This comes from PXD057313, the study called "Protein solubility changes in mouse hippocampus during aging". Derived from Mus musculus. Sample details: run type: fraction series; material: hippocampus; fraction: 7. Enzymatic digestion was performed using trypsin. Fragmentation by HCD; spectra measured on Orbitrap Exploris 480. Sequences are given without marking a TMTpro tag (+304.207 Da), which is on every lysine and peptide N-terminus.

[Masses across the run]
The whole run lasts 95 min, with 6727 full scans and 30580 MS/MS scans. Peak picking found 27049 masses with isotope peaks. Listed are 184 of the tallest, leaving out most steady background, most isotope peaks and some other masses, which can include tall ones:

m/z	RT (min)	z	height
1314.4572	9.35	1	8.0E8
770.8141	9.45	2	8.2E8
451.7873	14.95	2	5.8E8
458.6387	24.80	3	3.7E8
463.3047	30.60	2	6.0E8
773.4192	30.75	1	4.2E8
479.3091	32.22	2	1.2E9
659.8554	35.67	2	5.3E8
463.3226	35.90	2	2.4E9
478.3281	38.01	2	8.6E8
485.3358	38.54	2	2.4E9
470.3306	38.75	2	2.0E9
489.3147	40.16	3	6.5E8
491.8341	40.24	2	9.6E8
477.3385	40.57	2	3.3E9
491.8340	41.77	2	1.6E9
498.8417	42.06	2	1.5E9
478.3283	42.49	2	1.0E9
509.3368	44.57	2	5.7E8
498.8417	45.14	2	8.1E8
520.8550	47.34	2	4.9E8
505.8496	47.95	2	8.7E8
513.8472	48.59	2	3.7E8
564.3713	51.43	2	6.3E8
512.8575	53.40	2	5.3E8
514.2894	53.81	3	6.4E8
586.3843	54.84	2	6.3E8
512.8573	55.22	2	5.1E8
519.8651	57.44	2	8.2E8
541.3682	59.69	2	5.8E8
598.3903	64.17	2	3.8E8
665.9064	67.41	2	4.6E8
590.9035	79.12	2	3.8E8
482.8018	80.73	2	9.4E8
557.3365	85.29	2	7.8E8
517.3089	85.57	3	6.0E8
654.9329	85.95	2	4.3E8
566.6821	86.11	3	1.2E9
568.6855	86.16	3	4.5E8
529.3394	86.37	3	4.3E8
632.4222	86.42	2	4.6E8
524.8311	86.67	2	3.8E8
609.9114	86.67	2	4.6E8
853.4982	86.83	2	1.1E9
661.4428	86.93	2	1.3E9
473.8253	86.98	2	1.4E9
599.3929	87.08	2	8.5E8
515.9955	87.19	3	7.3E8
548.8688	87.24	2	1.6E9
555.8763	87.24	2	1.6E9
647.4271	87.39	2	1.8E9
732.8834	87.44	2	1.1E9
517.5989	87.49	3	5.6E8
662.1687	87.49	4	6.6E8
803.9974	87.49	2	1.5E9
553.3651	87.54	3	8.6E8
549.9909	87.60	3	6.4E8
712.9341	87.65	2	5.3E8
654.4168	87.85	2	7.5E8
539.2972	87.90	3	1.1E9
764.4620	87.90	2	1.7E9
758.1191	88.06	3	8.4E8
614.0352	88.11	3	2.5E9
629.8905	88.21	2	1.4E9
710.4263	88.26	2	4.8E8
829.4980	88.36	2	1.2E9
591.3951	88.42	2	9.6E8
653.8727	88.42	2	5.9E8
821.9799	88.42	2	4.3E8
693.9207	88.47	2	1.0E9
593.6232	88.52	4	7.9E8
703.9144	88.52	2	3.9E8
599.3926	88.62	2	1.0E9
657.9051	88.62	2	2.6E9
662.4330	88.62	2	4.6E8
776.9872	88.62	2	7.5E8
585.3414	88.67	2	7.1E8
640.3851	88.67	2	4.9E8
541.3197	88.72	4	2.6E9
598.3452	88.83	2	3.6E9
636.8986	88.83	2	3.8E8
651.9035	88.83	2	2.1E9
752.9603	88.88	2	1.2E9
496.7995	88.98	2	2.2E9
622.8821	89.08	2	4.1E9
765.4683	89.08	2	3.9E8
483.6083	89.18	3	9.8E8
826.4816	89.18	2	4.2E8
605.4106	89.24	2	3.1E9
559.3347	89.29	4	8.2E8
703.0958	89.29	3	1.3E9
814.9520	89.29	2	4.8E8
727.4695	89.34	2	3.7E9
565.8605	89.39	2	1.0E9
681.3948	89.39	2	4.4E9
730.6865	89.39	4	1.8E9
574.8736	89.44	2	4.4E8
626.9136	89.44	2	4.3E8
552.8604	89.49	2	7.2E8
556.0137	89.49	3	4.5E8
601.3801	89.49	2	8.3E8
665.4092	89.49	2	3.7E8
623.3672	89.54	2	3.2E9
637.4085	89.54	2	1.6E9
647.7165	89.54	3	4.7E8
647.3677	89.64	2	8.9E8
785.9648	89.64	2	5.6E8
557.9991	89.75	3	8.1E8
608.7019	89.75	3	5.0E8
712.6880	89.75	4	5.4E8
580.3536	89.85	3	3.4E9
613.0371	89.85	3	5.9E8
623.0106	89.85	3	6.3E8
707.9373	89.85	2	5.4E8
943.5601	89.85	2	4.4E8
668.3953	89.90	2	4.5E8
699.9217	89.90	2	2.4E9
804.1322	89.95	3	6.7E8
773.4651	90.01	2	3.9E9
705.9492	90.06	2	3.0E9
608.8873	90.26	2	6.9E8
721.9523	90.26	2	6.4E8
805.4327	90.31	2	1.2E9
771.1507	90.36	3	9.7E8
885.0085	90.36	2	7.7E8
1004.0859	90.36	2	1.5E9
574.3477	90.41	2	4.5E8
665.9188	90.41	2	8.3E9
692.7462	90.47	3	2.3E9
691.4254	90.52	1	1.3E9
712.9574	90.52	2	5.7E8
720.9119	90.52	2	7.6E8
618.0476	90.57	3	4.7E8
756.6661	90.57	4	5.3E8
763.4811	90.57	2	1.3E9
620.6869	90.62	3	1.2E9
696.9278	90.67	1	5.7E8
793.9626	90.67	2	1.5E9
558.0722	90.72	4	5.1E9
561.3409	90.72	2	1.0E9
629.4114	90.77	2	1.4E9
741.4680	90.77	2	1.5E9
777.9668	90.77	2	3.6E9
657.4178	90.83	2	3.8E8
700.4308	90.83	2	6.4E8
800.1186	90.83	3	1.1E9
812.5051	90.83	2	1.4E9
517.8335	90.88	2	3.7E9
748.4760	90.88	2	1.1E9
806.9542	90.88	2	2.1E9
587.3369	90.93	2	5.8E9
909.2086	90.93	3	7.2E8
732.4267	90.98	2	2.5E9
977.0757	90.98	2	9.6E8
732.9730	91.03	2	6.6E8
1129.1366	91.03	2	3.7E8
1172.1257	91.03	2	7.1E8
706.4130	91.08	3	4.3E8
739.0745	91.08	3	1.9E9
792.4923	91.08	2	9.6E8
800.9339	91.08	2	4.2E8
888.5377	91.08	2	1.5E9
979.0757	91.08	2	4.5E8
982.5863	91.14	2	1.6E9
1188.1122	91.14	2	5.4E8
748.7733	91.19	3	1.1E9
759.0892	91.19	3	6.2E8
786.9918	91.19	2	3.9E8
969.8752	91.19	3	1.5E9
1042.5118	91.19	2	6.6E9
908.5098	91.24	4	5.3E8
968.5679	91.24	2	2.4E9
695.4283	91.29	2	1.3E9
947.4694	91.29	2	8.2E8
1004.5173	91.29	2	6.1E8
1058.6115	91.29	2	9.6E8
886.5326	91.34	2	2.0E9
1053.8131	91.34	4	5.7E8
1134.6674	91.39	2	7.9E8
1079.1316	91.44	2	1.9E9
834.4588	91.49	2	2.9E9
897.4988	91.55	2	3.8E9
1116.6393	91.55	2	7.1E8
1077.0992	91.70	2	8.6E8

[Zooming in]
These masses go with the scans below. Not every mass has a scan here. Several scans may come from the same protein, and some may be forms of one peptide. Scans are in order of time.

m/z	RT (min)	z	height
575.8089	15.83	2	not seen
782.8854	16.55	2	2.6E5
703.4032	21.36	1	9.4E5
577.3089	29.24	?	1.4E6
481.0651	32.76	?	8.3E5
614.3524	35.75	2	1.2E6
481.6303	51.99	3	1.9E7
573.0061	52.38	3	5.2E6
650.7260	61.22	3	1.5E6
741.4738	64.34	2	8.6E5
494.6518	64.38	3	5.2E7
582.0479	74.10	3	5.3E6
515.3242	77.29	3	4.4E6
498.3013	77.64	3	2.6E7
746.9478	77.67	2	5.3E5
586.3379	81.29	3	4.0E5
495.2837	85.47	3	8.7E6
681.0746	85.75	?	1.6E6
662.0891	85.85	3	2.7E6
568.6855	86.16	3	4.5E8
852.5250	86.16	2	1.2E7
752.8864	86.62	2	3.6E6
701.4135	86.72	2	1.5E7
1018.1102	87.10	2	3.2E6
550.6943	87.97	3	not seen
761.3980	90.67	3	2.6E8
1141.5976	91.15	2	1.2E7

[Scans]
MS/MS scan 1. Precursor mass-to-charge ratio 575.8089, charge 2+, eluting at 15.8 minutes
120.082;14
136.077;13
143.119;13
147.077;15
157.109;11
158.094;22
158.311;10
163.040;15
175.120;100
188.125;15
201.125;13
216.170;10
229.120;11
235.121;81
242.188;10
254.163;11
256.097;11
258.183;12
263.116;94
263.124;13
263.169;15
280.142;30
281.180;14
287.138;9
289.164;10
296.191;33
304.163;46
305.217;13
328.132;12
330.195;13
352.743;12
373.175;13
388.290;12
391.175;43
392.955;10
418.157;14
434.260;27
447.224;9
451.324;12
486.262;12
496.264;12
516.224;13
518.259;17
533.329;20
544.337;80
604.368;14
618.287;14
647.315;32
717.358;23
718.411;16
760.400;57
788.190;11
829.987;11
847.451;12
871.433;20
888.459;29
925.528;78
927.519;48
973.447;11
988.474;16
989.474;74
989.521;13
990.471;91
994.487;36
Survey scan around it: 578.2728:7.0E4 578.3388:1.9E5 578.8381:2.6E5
Likeliest peptide: EVANEER (prob. 95%)
Identified fragments: 175.120: y1+ +R, 304.163: y2+ +E, 618.287: y5+ +ANE, 717.358: y6+ +V, 434.260: b1+ +E, 533.329: b2+ +V, 604.368: b3+ +A, 718.411: b4+ +N, 847.451: b5+ +E, 157.109: y1-H2O+, 158.094: y1-NH3+, 287.138: y2-NH3+, 305.217: whole tag

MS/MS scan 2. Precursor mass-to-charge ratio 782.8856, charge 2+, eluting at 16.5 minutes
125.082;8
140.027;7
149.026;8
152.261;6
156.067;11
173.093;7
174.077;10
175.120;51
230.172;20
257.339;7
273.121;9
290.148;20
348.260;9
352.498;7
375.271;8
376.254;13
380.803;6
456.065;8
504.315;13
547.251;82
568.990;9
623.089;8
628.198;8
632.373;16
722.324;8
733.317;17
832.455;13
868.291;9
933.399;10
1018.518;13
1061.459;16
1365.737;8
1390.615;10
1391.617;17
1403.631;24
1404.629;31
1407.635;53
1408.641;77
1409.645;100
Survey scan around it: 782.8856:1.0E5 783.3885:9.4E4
Likeliest peptide: AQQAEADQEDR (prob. 99%)
Identified fragments: 175.120: y1+ +R, 290.148: y2+ +D, 547.251: y4+ +QE, 733.317: y6+ +AD, 933.399: y8+ +AE, 1061.459: y9+ +Q, 376.254: b1+ +A, 504.315: b2+ +Q, 632.373: b3+ +Q, 832.455: b5+ +AE, 1018.518: b7+ +AD, 273.121: y2-NH3+, 348.260: a1+

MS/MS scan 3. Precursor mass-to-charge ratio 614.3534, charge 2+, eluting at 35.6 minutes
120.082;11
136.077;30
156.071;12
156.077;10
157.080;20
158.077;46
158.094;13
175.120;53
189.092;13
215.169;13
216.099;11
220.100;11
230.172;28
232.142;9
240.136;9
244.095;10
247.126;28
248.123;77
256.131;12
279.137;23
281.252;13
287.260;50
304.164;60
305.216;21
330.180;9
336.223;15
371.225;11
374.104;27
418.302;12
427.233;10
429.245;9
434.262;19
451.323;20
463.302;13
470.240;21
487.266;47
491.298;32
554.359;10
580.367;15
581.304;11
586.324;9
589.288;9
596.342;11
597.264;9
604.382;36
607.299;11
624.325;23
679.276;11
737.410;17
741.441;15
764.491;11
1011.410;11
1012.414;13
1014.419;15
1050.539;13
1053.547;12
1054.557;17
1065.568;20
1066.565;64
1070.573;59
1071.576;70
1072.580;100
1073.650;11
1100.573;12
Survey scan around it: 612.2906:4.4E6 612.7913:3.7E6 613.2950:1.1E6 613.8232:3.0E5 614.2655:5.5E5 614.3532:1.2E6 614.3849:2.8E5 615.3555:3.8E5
Likeliest peptide: WIHPASGR (prob. 98%)
Identified fragments: 175.120: y1+ +R, 232.142: y2+ +G, 487.266: y5+ +PAS, 624.325: y6+ +H, 737.410: y7+ +I, 491.298: b1+ +W, 604.382: b2+ +I, 741.441: b3+ +H, 158.094: y1-NH3+, 470.240: y5-NH3+, 607.299: y6-NH3+, 463.302: a1+, 216.099: int(ASG), 256.131: int(PAS), 305.216: whole tag

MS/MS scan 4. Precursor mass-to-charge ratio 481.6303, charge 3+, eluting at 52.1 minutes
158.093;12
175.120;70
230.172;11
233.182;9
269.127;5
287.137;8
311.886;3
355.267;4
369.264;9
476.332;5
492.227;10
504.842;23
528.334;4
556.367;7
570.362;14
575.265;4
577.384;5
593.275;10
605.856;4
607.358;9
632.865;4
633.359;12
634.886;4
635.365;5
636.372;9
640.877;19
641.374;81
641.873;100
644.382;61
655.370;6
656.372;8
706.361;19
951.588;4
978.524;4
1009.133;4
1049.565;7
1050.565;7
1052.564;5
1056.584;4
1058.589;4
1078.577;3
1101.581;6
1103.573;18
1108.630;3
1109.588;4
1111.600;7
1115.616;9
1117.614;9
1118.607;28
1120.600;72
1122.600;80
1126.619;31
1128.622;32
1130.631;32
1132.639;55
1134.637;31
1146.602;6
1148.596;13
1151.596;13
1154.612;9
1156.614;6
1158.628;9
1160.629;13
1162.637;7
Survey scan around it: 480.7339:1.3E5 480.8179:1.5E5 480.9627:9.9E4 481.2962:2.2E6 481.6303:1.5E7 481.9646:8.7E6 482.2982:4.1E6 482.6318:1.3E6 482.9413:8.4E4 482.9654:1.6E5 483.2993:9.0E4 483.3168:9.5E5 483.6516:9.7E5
Likeliest peptide: KLTGMER (prob. 99%)
Identified fragments: 175.120: y1+ +R, 492.227: y4+ +GME, 593.275: y5+ +T, 706.361: y6+ +L, 369.264: b1++ +K, 476.332: b3++ +LT, 504.842: b4++ +G, 570.362: b5++ +M, 634.886: b6++ +E, 158.093: y1-NH3+, 287.137: y2-NH3+, 575.265: y5-H2O+

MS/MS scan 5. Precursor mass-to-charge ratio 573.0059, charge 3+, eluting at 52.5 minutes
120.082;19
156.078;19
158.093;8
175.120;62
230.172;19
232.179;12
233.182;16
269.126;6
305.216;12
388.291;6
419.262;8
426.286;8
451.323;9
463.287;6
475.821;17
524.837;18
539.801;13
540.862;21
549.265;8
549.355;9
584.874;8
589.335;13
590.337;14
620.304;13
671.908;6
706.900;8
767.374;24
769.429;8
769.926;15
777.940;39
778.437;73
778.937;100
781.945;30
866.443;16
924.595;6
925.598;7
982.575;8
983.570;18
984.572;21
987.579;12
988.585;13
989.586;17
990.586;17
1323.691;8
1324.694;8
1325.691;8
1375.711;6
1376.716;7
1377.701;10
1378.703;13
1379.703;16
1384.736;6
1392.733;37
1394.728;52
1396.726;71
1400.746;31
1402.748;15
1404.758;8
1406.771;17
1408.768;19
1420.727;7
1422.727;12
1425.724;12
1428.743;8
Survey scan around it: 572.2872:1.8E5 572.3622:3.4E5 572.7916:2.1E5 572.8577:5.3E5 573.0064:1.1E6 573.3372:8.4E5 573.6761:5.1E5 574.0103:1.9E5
Likeliest peptide: NKVFASSAER (prob. 99%)
Identified fragments: 175.120: y1+ +R, 549.265: y5+, 620.304: y6+ +A, 767.374: y7+ +F, 866.443: y8+ +V, 419.262: b1+ +N, 426.286: b2++ +K, 475.821: b3++ +V, 549.355: b4++ +F, 584.874: b5++ +A, 671.908: b7++ +SS, 158.093: y1-NH3+, 120.082: imm. F, 305.216: whole tag

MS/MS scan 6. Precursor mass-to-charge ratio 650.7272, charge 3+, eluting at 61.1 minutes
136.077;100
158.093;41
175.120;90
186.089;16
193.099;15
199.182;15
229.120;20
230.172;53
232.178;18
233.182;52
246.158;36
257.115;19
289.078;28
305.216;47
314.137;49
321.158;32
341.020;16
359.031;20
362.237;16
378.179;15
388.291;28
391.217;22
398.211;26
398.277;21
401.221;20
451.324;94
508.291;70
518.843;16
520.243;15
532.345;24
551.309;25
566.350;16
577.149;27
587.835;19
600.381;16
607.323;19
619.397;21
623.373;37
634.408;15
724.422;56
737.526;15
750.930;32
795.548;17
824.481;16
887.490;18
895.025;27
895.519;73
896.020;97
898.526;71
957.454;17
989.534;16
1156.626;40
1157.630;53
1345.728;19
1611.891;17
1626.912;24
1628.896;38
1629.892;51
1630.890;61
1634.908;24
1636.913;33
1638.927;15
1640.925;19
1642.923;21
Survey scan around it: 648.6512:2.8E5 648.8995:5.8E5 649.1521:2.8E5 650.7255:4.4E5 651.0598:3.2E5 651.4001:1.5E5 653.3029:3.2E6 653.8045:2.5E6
Likeliest peptide: GKPATYTGDK (prob. 99%)
Identified fragments: 451.324: y1+ +K, 566.350: y2+ +D, 623.373: y3+ +G, 724.422: y4+ +T, 887.490: y5+ +Y, 1156.626: y8+ +PAT, 362.237: b1+ +G, 532.345: b5++, 136.077: imm. Y, 305.216: whole tag, 1157.630: y8+ 13C

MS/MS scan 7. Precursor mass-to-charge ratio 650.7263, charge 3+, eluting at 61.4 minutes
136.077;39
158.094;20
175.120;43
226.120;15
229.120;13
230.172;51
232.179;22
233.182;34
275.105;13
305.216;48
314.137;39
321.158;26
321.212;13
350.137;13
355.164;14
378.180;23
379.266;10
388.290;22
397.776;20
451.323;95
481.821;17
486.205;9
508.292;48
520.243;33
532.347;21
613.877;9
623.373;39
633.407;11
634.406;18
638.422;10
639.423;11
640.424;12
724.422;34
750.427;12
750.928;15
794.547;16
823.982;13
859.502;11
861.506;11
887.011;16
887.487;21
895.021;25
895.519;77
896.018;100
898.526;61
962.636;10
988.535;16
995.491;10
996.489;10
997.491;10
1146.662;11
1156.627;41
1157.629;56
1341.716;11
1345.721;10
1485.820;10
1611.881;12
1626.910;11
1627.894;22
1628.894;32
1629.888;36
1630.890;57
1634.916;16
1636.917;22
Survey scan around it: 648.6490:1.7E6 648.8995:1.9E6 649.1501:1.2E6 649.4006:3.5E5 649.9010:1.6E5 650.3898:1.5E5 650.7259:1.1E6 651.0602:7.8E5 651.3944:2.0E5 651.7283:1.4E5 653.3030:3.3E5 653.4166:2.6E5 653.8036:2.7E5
The same precursor as scan 6 and at about the same time. Recurring here: scan 6's b5++, y1+, y3+, y4+, y5+ and y8+.
Likeliest peptide: GKPATYTGDK (prob. 99%)
Identified fragments: 451.323: y1+ +K, 623.373: y3+ +GD, 724.422: y4+ +T, 887.487: y5+ +Y, 988.535: y6+ +T, 1156.627: y8+ +PA, 794.547: b2+ +GK, 397.776: b2++, 962.636: b4+ +PA, 481.821: b4++, 532.347: b5++ +T, 613.877: b6++ +Y, 750.427: b9++ +TGD, 136.077: imm. Y, 305.216: whole tag, 750.928: b9++ 13C, 1157.629: y8+ 13C

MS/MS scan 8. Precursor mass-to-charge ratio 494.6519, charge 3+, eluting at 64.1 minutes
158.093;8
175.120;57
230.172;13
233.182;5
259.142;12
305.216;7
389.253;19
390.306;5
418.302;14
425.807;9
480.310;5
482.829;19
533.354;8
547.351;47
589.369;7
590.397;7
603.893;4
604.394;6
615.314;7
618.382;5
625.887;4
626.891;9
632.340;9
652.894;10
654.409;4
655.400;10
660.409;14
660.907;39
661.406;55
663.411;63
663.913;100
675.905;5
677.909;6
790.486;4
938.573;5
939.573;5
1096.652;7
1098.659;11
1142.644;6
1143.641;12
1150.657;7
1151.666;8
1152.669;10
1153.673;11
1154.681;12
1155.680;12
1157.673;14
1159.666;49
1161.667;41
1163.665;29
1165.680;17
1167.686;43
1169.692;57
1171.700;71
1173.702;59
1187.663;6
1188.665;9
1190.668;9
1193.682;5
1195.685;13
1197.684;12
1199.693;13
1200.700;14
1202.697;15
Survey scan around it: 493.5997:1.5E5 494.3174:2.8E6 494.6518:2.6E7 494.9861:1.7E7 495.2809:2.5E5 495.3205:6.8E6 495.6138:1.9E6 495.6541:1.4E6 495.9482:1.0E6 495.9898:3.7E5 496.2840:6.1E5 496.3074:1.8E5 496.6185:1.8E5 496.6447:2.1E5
Likeliest peptide: LKNEITR (prob. 95%)
Identified fragments: 175.120: y1+ +R, 389.253: y3+ +IT, 632.340: y5+ +NE, 418.302: b1+ +L, 425.807: b2++ +K, 482.829: b3++ +N, 547.351: b4++ +E, 603.893: b5++ +I, 158.093: y1-NH3+, 259.142: y2-NH3+, 615.314: y5-NH3+, 390.306: a1+, 305.216: whole tag, 604.394: b5++ 13C

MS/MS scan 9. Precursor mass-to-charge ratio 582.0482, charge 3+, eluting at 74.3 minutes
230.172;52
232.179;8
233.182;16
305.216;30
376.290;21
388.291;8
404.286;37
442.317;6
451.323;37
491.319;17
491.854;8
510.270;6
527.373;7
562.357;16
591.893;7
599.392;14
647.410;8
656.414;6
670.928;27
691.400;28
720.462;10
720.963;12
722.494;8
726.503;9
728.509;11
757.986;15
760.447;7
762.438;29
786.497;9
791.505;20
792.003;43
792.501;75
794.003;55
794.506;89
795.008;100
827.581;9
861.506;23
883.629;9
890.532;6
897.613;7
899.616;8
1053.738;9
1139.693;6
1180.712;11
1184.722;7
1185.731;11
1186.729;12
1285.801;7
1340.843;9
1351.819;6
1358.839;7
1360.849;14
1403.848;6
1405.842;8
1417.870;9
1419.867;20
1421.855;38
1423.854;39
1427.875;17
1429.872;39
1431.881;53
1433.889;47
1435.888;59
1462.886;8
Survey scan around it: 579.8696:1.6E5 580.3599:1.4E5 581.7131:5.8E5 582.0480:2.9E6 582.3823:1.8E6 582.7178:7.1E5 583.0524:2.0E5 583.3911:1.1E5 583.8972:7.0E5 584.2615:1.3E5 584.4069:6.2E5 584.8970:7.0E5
Likeliest peptide: VSAEAVKK (prob. 99%)
Identified fragments: 451.323: y1+ +K, 883.629: y2+ +K, 442.317: y2++, 491.854: y3++ +V, 1053.738: y4+ +A, 527.373: y4++, 591.893: y5++ +E, 1340.843: y7+ +SA, 670.928: y7++, 404.286: b1+ +V, 491.319: b2+ +S, 562.357: b3+ +A, 691.400: b4+ +E, 762.438: b5+ +A, 861.506: b6+ +V, 647.410: b7++ +K, 376.290: a1+, 305.216: whole tag

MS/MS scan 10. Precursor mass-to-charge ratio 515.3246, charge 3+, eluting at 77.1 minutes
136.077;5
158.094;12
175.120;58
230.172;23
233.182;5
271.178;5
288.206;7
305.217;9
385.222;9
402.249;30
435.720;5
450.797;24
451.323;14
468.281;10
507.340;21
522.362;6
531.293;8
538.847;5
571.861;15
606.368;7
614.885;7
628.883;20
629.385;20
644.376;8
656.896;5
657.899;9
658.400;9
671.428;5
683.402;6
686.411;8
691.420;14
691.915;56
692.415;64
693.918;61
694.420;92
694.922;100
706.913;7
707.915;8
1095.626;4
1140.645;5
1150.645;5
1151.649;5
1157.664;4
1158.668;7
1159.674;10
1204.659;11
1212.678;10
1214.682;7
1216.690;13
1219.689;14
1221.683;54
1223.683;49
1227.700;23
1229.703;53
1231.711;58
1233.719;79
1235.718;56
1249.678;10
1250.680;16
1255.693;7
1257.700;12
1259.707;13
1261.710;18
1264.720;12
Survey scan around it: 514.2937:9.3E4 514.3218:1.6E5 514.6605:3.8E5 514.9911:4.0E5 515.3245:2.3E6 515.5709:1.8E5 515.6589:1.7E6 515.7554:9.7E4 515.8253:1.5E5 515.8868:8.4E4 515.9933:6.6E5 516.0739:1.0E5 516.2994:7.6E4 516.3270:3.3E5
Likeliest peptide: YKIENIR (prob. 98%)
Identified fragments: 175.120: y1+ +R, 288.206: y2+ +I, 402.249: y3+ +N, 531.293: y4+ +E, 644.376: y5+ +I, 538.847: y6++ +K, 468.281: b1+ +Y, 450.797: b2++ +K, 507.340: b3++ +I, 571.861: b4++ +E, 628.883: b5++ +N, 158.094: y1-NH3+, 271.178: y2-NH3+, 385.222: y3-NH3+, 136.077: imm. Y, 305.217: whole tag, 629.385: b5++ 13C

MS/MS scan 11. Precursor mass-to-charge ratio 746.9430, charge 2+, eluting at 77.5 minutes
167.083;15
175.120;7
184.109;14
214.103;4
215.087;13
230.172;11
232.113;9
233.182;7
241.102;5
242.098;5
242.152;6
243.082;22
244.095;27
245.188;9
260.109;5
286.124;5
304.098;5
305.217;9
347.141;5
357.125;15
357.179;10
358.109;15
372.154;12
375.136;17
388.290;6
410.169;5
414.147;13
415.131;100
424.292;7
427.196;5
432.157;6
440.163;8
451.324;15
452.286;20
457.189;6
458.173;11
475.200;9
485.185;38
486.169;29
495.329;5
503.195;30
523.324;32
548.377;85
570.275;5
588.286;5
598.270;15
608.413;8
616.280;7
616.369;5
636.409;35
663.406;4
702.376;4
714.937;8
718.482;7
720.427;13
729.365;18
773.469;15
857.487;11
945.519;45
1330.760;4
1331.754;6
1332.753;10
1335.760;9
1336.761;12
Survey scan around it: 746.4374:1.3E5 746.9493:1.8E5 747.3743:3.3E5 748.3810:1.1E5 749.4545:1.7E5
Likeliest peptide: FAIHGDPK (prob. 90%)
Identified fragments: 451.324: y1+ +K, 548.377: y2+ +P, 663.406: y3+ +D, 720.427: y4+ +G, 857.487: y5+ +H, 452.286: b1+ +F, 523.324: b2+ +A, 636.409: b3+ +I, 773.469: b4+ +H, 945.519: b6+ +GD, 424.292: a1+, 495.329: a2+, 608.413: a3+, 305.217: whole tag

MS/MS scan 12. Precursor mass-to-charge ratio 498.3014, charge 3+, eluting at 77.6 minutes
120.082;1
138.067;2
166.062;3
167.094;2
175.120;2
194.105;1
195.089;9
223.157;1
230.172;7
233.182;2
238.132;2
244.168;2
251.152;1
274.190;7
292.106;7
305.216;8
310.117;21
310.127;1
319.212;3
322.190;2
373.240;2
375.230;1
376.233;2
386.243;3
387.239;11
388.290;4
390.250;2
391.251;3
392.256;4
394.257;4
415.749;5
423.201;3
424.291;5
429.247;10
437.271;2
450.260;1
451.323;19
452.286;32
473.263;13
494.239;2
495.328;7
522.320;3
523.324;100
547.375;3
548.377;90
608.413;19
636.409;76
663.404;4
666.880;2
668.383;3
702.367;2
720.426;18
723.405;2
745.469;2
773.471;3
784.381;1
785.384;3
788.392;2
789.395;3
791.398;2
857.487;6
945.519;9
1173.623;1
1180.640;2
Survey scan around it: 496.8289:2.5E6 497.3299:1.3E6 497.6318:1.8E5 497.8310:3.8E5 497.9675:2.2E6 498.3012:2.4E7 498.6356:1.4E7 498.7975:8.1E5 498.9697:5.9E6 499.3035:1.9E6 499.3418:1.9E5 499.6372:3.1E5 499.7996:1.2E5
The same neutral mass as scan 11, at another charge and at about the same time. Recurring here: scan 11's b3+, b4+, b6+, y1+, y2+, y3+, y4+ and y5+.
Likeliest peptide: FAIHGDPK (prob. 99%)
Identified fragments: 451.323: y1+ +K, 548.377: y2+ +P, 663.404: y3+ +D, 720.426: y4+ +G, 857.487: y5+ +H, 429.247: y5++, 452.286: b1+ +F, 523.324: b2+ +A, 636.409: b3+ +I, 773.471: b4+ +H, 387.239: b4++, 415.749: b5++ +G, 945.519: b6+ +D, 473.263: b6++, 424.291: a1+, 495.328: a2+, 608.413: a3+, 745.469: a4+, 167.094: int(HG-CO), 195.089: int(HG), 223.157: int(IH-CO), 251.152: int(IH), 310.117: int(HGD), 322.190: int(AIH), 423.201: int(IHGD), 120.082: imm. F, 305.216: whole tag

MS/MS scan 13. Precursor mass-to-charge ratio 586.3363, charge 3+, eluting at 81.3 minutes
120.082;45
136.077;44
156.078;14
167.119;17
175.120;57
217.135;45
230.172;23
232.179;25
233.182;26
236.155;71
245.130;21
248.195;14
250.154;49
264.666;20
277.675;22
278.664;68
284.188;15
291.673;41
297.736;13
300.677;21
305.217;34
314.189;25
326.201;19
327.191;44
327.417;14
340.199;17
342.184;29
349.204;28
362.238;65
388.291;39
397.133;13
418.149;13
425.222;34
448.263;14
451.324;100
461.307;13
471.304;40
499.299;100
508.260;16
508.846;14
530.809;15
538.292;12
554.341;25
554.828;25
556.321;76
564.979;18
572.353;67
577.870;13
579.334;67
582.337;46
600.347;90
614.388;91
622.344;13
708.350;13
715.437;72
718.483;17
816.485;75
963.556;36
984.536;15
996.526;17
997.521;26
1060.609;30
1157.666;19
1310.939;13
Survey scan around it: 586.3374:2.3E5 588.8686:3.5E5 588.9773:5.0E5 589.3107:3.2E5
Likeliest peptide: GHTPPFTTYK (prob. 99%)
Identified fragments: 451.324: y1+ +K, 614.388: y2+ +Y, 715.437: y3+ +T, 816.485: y4+ +T, 963.556: y5+ +F, 1060.609: y6+ +P, 530.809: y6++, 1157.666: y7+ +P, 579.334: y7++, 362.238: b1+ +G, 499.299: b2+ +H, 250.154: b2++, 600.347: b3+ +T, 300.677: b3++, 349.204: b4++ +P, 582.337: b3-H2O+, 291.673: b3-H2O++, 340.199: b4-H2O++, 471.304: a2+, 572.353: a3+, 217.135: int(PF-CO), 245.130: int(PF), 342.184: int(PPF), 120.082: imm. F, 136.077: imm. Y, 305.217: whole tag

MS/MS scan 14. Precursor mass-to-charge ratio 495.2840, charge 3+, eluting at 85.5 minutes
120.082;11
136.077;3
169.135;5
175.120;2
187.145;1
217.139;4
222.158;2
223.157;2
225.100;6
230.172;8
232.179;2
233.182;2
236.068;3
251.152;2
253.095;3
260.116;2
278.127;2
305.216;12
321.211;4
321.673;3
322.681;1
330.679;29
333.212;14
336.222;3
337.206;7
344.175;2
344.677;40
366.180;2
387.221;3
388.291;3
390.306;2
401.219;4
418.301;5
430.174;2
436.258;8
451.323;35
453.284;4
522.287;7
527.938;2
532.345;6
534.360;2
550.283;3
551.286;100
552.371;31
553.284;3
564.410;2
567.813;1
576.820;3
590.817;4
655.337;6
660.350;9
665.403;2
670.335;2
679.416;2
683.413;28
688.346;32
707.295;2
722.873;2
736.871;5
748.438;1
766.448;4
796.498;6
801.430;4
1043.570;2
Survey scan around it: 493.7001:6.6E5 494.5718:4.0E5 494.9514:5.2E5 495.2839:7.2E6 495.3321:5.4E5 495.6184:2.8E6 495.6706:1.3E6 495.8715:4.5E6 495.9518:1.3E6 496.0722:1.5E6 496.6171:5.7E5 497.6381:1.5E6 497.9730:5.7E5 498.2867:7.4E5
Likeliest peptide: MDHLMTK (prob. 99%)
Identified fragments: 451.323: y1+ +K, 552.371: y2+ +T, 683.413: y3+ +M, 796.498: y4+ +L, 436.258: b1+ +M, 551.286: b2+ +D, 688.346: b3+ +H, 344.677: b3++, 801.430: b4+ +L, 401.219: b4++, 534.360: y2-H2O+, 665.403: y3-H2O+, 670.335: b3-H2O+, 660.350: a3+, 223.157: int(HL-CO), 225.100: int(DH-CO), 251.152: int(HL), 253.095: int(DH), 366.180: int(DHL), 305.216: whole tag

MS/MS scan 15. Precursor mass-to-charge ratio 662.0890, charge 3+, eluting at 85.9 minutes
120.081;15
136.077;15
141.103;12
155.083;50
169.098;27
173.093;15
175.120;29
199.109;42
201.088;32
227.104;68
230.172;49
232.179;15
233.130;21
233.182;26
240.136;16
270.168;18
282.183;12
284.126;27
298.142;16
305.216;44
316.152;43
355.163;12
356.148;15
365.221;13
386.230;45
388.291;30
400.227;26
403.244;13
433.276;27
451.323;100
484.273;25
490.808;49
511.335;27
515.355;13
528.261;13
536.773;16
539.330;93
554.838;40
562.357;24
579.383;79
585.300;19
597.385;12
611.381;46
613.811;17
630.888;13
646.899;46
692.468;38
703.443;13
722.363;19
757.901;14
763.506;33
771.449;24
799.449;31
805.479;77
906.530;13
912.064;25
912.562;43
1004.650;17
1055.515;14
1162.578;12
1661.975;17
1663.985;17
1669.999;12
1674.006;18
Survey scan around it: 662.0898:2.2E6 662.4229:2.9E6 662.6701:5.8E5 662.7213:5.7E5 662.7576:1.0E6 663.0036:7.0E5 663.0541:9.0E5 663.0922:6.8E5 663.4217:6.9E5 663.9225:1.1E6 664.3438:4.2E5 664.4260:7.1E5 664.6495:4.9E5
Likeliest peptide: QKDQLAIQK (prob. 99%)
Identified fragments: 451.323: y1+ +K, 579.383: y2+ +Q, 692.468: y3+ +I, 763.506: y4+ +A, 1004.650: y6+ +QL, 433.276: b1+ +Q, 490.808: b3++ +KD, 554.838: b4++ +Q, 611.381: b5++ +L, 646.899: b6++ +A, 703.443: b7++ +I, 562.357: y2-NH3+, 305.216: whole tag

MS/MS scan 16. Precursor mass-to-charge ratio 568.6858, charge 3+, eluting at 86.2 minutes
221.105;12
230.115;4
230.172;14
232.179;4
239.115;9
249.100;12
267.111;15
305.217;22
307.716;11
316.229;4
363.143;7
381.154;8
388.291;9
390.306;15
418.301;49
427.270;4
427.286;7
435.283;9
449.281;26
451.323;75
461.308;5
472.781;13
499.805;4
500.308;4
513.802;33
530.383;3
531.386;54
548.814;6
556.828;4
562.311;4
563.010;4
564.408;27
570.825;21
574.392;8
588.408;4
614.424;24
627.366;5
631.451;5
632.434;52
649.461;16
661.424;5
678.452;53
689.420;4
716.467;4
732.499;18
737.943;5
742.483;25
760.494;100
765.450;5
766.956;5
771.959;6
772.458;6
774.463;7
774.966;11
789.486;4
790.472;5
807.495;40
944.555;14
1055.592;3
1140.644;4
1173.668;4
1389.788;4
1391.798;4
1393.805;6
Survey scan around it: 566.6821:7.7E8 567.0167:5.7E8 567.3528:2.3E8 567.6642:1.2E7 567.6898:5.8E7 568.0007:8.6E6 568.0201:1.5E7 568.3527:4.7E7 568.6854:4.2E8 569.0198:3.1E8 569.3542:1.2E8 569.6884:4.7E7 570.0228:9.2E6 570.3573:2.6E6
Likeliest peptide: LLTQHENIK (prob. 99%)
Identified fragments: 451.323: y1+ +K, 564.408: y2+ +I, 678.452: y3+ +N, 807.495: y4+ +E, 944.555: y5+ +H, 472.781: y5++, 1173.668: y7+ +TQ, 418.301: b1+ +L, 531.386: b2+ +L, 632.434: b3+ +T, 760.494: b4+ +Q, 449.281: b5++ +H, 513.802: b6++ +E, 1140.644: b7+ +N, 570.825: b7++, 627.366: b8++ +I, 661.424: y3-NH3+, 789.486: y4-H2O+, 790.472: y4-NH3+, 1055.592: y6-NH3+, 614.424: b3-H2O+, 742.483: b4-H2O+, 562.311: b7-NH3++, 390.306: a1+, 732.499: a4+, 563.010: prec-NH3+++, 230.115: int(TQ), 239.115: int(HE-CO), 249.100: int(HE-H2O), 267.111: int(HE), 363.143: int(HEN-H2O), 381.154: int(HEN), 305.217: whole tag

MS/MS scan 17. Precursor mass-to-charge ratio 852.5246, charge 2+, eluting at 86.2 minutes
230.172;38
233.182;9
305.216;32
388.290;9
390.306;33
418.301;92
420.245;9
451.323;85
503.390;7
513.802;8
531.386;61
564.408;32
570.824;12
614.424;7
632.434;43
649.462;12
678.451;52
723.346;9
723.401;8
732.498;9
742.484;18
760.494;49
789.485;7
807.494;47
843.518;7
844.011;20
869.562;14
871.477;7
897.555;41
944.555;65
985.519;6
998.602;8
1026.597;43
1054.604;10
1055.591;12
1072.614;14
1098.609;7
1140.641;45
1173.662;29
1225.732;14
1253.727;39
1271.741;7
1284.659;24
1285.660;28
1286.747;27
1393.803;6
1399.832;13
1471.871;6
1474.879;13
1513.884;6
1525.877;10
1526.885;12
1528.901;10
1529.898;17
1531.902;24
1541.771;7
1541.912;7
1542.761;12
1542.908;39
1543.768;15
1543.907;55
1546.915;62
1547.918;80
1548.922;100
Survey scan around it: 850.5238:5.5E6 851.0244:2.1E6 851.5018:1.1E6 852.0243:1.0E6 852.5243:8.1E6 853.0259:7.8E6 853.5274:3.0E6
Same neutral mass as scan 16, at another charge and at about the same time. Recurring here: scan 16's b7+, b7++, y1+, y2+, y3+, y4+, y5+ and y7+.
Likeliest peptide: LLTQHENIK (prob. 99%)
Identified fragments: 451.323: y1+ +K, 564.408: y2+ +I, 678.451: y3+ +N, 807.494: y4+ +E, 944.555: y5+ +H, 1072.614: y6+ +Q, 1173.662: y7+ +T, 1286.747: y8+ +L, 418.301: b1+ +L, 531.386: b2+ +L, 632.434: b3+ +T, 760.494: b4+ +Q, 897.555: b5+ +H, 1026.597: b6+ +E, 513.802: b6++, 1140.641: b7+ +N, 570.824: b7++, 1253.727: b8+ +I, 789.485: y4-H2O+, 1054.604: y6-H2O+, 1055.591: y6-NH3+, 614.424: b3-H2O+, 742.484: b4-H2O+, 390.306: a1+, 503.390: a2+, 732.498: a4+, 869.562: a5+, 998.602: a6+, 1225.732: a8+, 843.518: prec-H2O++, 844.011: prec-NH3++, 305.216: whole tag

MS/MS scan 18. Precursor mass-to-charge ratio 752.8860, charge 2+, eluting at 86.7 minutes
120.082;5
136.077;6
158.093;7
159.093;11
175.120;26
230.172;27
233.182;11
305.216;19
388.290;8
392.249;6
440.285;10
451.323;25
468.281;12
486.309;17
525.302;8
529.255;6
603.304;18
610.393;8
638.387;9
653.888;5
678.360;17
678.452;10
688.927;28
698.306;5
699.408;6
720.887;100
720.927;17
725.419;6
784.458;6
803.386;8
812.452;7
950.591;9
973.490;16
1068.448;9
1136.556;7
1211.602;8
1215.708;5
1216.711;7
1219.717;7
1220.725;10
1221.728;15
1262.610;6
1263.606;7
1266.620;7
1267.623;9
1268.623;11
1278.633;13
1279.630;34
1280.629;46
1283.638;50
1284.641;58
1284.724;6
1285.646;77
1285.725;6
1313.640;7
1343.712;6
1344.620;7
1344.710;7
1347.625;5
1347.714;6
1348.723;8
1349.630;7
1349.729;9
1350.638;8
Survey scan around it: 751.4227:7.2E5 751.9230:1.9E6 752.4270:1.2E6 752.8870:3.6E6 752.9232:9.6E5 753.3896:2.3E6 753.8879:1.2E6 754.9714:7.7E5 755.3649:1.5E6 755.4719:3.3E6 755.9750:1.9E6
Likeliest peptide: YGLSSM(+15.99)QGWR (prob. 90%)
Identified fragments: 175.120: y1+ +R, 468.281: b1+ +Y, 525.302: b2+ +G, 638.387: b3+ +L, 725.419: b4+ +S, 812.452: b5+ +S, 158.093: y1-NH3+, 529.255: y4-NH3+, 803.386: y7-CH4SO+, 973.490: y9-CH4SO+, 440.285: a1+, 610.393: a3+, 784.458: a5+, 720.887: prec-CH4SO++, 136.077: imm. Y, 159.093: imm. W, 305.216: whole tag

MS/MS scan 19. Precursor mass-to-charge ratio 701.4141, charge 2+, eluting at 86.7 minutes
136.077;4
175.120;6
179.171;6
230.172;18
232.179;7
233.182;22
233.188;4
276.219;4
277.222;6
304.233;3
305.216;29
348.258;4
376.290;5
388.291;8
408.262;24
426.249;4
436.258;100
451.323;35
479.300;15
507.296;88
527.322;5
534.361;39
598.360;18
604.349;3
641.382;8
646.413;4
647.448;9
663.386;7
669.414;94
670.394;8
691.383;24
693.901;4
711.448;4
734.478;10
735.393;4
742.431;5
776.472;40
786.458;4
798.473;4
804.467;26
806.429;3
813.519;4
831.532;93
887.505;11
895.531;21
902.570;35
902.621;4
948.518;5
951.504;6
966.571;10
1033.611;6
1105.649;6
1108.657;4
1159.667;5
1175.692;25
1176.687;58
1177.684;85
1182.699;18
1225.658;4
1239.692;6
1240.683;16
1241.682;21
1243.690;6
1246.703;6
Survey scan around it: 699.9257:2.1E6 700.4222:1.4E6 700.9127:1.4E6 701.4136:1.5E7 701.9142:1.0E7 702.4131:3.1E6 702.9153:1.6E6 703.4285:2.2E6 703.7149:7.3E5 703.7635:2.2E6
Likeliest peptide: MAPSIM(+15.99)K (prob. 99%)
Identified fragments: 451.323: y1+ +K, 598.360: y2+ +M(+15.99), 711.448: y3+ +I, 798.473: y4+ +S, 895.531: y5+ +P, 966.571: y6+ +A, 436.258: b1+ +M, 507.296: b2+ +A, 604.349: b3+ +P, 691.383: b4+ +S, 804.467: b5+ +I, 951.504: b6+ +M(+15.99), 534.361: y2-CH4SO+, 647.448: y3-CH4SO+, 734.478: y4-CH4SO+, 831.532: y5-CH4SO+, 902.570: y6-CH4SO+, 786.458: b5-H2O+, 887.505: b6-CH4SO+, 408.262: a1+, 479.300: a2+, 663.386: a4+, 776.472: a5+, 669.414: prec-CH4SO++, 305.216: whole tag

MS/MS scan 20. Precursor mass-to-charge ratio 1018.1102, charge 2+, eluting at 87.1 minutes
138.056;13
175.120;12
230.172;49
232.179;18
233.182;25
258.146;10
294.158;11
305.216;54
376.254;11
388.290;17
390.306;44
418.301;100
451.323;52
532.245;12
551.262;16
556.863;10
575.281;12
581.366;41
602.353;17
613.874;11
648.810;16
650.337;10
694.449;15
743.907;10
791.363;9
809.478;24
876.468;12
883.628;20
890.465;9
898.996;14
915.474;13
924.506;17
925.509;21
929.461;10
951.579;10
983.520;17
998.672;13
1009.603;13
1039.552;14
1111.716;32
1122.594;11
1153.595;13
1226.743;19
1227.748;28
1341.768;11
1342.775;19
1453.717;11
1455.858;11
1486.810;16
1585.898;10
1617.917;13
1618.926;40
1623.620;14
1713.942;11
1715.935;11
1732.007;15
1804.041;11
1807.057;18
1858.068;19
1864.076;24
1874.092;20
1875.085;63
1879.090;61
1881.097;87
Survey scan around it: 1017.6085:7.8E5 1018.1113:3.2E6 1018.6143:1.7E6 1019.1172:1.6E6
Likeliest peptide: IYIDDNNKK (prob. 99%)
Identified fragments: 451.323: y1+ +K, 883.628: y2+ +K, 1111.716: y4+ +NN, 1226.743: y5+ +D, 613.874: y5++, 1341.768: y6+ +D, 1617.917: y8+ +YI, 418.301: b1+ +I, 581.366: b2+ +Y, 694.449: b3+ +I, 809.478: b4+ +D, 924.506: b5+ +D, 390.306: a1+, 1009.603: prec-NH3++, 305.216: whole tag, 1227.748: y5+ 13C

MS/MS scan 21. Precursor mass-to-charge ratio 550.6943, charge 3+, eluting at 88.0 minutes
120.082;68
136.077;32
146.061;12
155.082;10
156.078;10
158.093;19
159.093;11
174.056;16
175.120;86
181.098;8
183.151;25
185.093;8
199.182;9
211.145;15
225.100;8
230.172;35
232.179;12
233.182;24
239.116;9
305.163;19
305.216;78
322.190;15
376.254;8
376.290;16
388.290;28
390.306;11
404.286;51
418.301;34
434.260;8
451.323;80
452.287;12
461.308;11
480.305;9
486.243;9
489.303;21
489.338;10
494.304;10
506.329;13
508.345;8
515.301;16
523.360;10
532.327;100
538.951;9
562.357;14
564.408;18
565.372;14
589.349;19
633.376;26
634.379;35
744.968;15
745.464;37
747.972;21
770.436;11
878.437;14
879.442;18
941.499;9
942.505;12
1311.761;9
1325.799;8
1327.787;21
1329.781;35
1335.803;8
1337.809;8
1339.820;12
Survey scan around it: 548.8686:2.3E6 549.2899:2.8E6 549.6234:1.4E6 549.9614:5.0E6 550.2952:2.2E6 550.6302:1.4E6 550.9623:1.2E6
Likeliest peptide: RLVENAVLK (prob. 90%)
Identified fragments: 451.323: y1+ +K, 564.408: y2+ +L, 489.303: y6++, 494.304: b6++, 480.305: y6-H2O++, 305.216: whole tag

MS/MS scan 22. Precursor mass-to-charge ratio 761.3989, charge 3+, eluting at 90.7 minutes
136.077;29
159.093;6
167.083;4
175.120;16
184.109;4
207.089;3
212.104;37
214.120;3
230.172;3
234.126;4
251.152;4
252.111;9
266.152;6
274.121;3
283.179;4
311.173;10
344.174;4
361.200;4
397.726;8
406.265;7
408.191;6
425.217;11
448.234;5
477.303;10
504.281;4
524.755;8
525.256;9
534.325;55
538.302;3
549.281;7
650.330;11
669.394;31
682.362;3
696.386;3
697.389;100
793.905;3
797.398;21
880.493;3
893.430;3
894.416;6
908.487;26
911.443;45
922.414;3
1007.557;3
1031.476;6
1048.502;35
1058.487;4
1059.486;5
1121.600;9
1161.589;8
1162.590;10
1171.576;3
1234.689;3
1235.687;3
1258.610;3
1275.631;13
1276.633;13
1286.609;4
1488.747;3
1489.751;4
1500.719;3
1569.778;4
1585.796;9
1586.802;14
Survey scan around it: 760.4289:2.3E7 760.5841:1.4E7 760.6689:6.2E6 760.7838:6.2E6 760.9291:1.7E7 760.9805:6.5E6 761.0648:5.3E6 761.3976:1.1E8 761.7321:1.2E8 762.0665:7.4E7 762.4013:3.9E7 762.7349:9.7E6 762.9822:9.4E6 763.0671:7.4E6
Likeliest peptide: TAGYPNVNIHNFTTSWR (prob. 99%)
Identified fragments: 175.120: y1+ +R, 361.200: y2+ +W, 448.234: y3+ +S, 549.281: y4+ +T, 650.330: y5+ +T, 797.398: y6+ +F, 911.443: y7+ +N, 1048.502: y8+ +H, 524.755: y8++, 1161.589: y9+ +I, 1275.631: y10+ +N, 1488.747: y12+ +NV, 1585.796: y13+ +P, 406.265: b1+ +T, 477.303: b2+ +A, 534.325: b3+ +G, 697.389: b4+ +Y, 908.487: b6+ +PN, 1007.557: b7+ +V, 1121.600: b8+ +N, 1234.689: b9+ +I, 344.174: y2-NH3+, 893.430: y7-H2O+, 894.416: y7-NH3+, 1031.476: y8-NH3+, 1258.610: y10-NH3+, 669.394: a4+, 880.493: a6+, 184.109: int(PN-CO), 212.104: int(PN), 214.120: int(NV), 251.152: int(IH), 252.111: int(HN), 274.121: int(SW), 311.173: int(PNV), 425.217: int(PNVN), 538.302: int(PNVNI), 136.077: imm. Y, 159.093: imm. W, 525.256: y8++ 13C, 1162.590: y9+ 13C, 1235.687: b9+ 13C, 1276.633: y10+ 13C, 1489.751: y12+ 13C, 1586.802: y13+ 13C

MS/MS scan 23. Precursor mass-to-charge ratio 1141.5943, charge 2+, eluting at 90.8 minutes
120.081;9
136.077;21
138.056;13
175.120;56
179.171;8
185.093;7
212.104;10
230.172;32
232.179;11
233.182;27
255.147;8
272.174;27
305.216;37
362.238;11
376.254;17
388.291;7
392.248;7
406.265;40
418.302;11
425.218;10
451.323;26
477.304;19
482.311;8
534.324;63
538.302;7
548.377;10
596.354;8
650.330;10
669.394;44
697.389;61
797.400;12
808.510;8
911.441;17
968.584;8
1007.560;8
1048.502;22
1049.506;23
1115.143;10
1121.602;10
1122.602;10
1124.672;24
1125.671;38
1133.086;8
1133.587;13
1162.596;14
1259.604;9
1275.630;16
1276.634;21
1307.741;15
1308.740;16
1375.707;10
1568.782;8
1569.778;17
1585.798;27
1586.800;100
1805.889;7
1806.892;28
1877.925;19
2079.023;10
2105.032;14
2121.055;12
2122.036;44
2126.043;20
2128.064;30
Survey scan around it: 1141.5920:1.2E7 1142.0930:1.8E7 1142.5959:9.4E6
The same neutral mass as scan 22, in a different charge state and at about the same time. The peaks in common include that scan's b8+, y1+, y5+, y6+, y7+, y8+, y10+ and y13+.
Likeliest peptide: TAGYPNVNIHNFTTSWR (prob. 99%)
Identified fragments: 175.120: y1+ +R, 650.330: y5+, 797.400: y6+ +F, 911.441: y7+ +N, 1048.502: y8+ +H, 1275.630: y10+ +NI, 1585.798: y13+ +PNV, 1805.889: y15+ +GY, 406.265: b1+ +T, 477.304: b2+ +A, 534.324: b3+ +G, 697.389: b4+ +Y, 1007.560: b7+ +PNV, 1121.602: b8+ +N, 1568.782: y13-NH3+, 669.394: a4+, 1133.086: prec-NH3++, 425.218: int(PNVN), 538.302: int(PNVNI), 120.081: imm. F, 136.077: imm. Y, 305.216: whole tag, 1049.506: y8+ 13C, 1122.602: b8+ 13C, 1133.587: prec-NH3++ 13C, 1276.634: y10+ 13C

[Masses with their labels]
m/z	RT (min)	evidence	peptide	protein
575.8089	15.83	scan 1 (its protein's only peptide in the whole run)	EVANEER	Arhgef28 (rests on one peptide)
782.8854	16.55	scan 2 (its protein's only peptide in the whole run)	AQQAEADQEDR	Aars2 (rests on one peptide)
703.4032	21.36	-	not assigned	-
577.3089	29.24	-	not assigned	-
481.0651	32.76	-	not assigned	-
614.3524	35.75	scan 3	WIHPASGR	Ak3
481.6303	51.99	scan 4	KLTGMER	Sptbn1
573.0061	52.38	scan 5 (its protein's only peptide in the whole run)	NKVFASSAER	Snap47 (rests on one peptide)
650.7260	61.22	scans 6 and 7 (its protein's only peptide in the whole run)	GKPATYTGDK	Inafm2 (rests on one peptide)
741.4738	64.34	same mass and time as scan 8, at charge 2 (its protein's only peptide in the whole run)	LKNEITR	Cand1 (rests on one peptide)
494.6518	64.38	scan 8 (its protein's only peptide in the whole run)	LKNEITR	Cand1 (rests on one peptide)
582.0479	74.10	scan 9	VSAEAVKK	Ppm1a
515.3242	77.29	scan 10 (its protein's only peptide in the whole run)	YKIENIR	Uchl5 (rests on one peptide)
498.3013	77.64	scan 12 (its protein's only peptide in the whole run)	FAIHGDPK	Tppp3 (rests on one peptide)
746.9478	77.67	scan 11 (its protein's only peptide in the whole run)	FAIHGDPK	Tppp3 (rests on one peptide)
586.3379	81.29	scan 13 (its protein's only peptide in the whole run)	GHTPPFTTYK	Zfc3h1 (rests on one peptide)
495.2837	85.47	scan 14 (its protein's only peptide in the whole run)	MDHLMTK	Fkbp15 (rests on one peptide)
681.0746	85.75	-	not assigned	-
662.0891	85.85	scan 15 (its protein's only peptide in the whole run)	QKDQLAIQK	Gcc1 (rests on one peptide)
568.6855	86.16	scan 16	LLTQHENIK	Sptbn1
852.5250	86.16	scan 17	LLTQHENIK	Sptbn1
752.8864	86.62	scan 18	YGLSSM(+15.99)QGWR	Ppm1a (or a close relative)
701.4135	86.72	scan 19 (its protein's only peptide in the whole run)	MAPSIM(+15.99)K	Sdcbp (rests on one peptide)
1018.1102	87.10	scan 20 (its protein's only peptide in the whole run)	IYIDDNNKK	Pip4k2a (rests on one peptide)
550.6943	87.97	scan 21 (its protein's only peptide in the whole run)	RLVENAVLK	Akap7 (rests on one peptide)
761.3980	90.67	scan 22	TAGYPNVNIHNFTTSWR	Sptbn1
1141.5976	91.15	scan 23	TAGYPNVNIHNFTTSWR	Sptbn1

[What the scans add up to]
- Scans 4, 16, 17, 22 and 23: 3 peptides of Spectrin beta chain, non-erythrocytic 1 (Sptbn1, Q62261). These scans cover residues 187-203, 997-1003 and 1100-1108 of its 2363 residues.
- Scans 9 and 18: 2 peptides of Protein phosphatase 1A (Ppm1a, P49443). These scans cover residues 24-33 and 297-304 of its 382 residues. 1 of the peptides could also come from a close relative.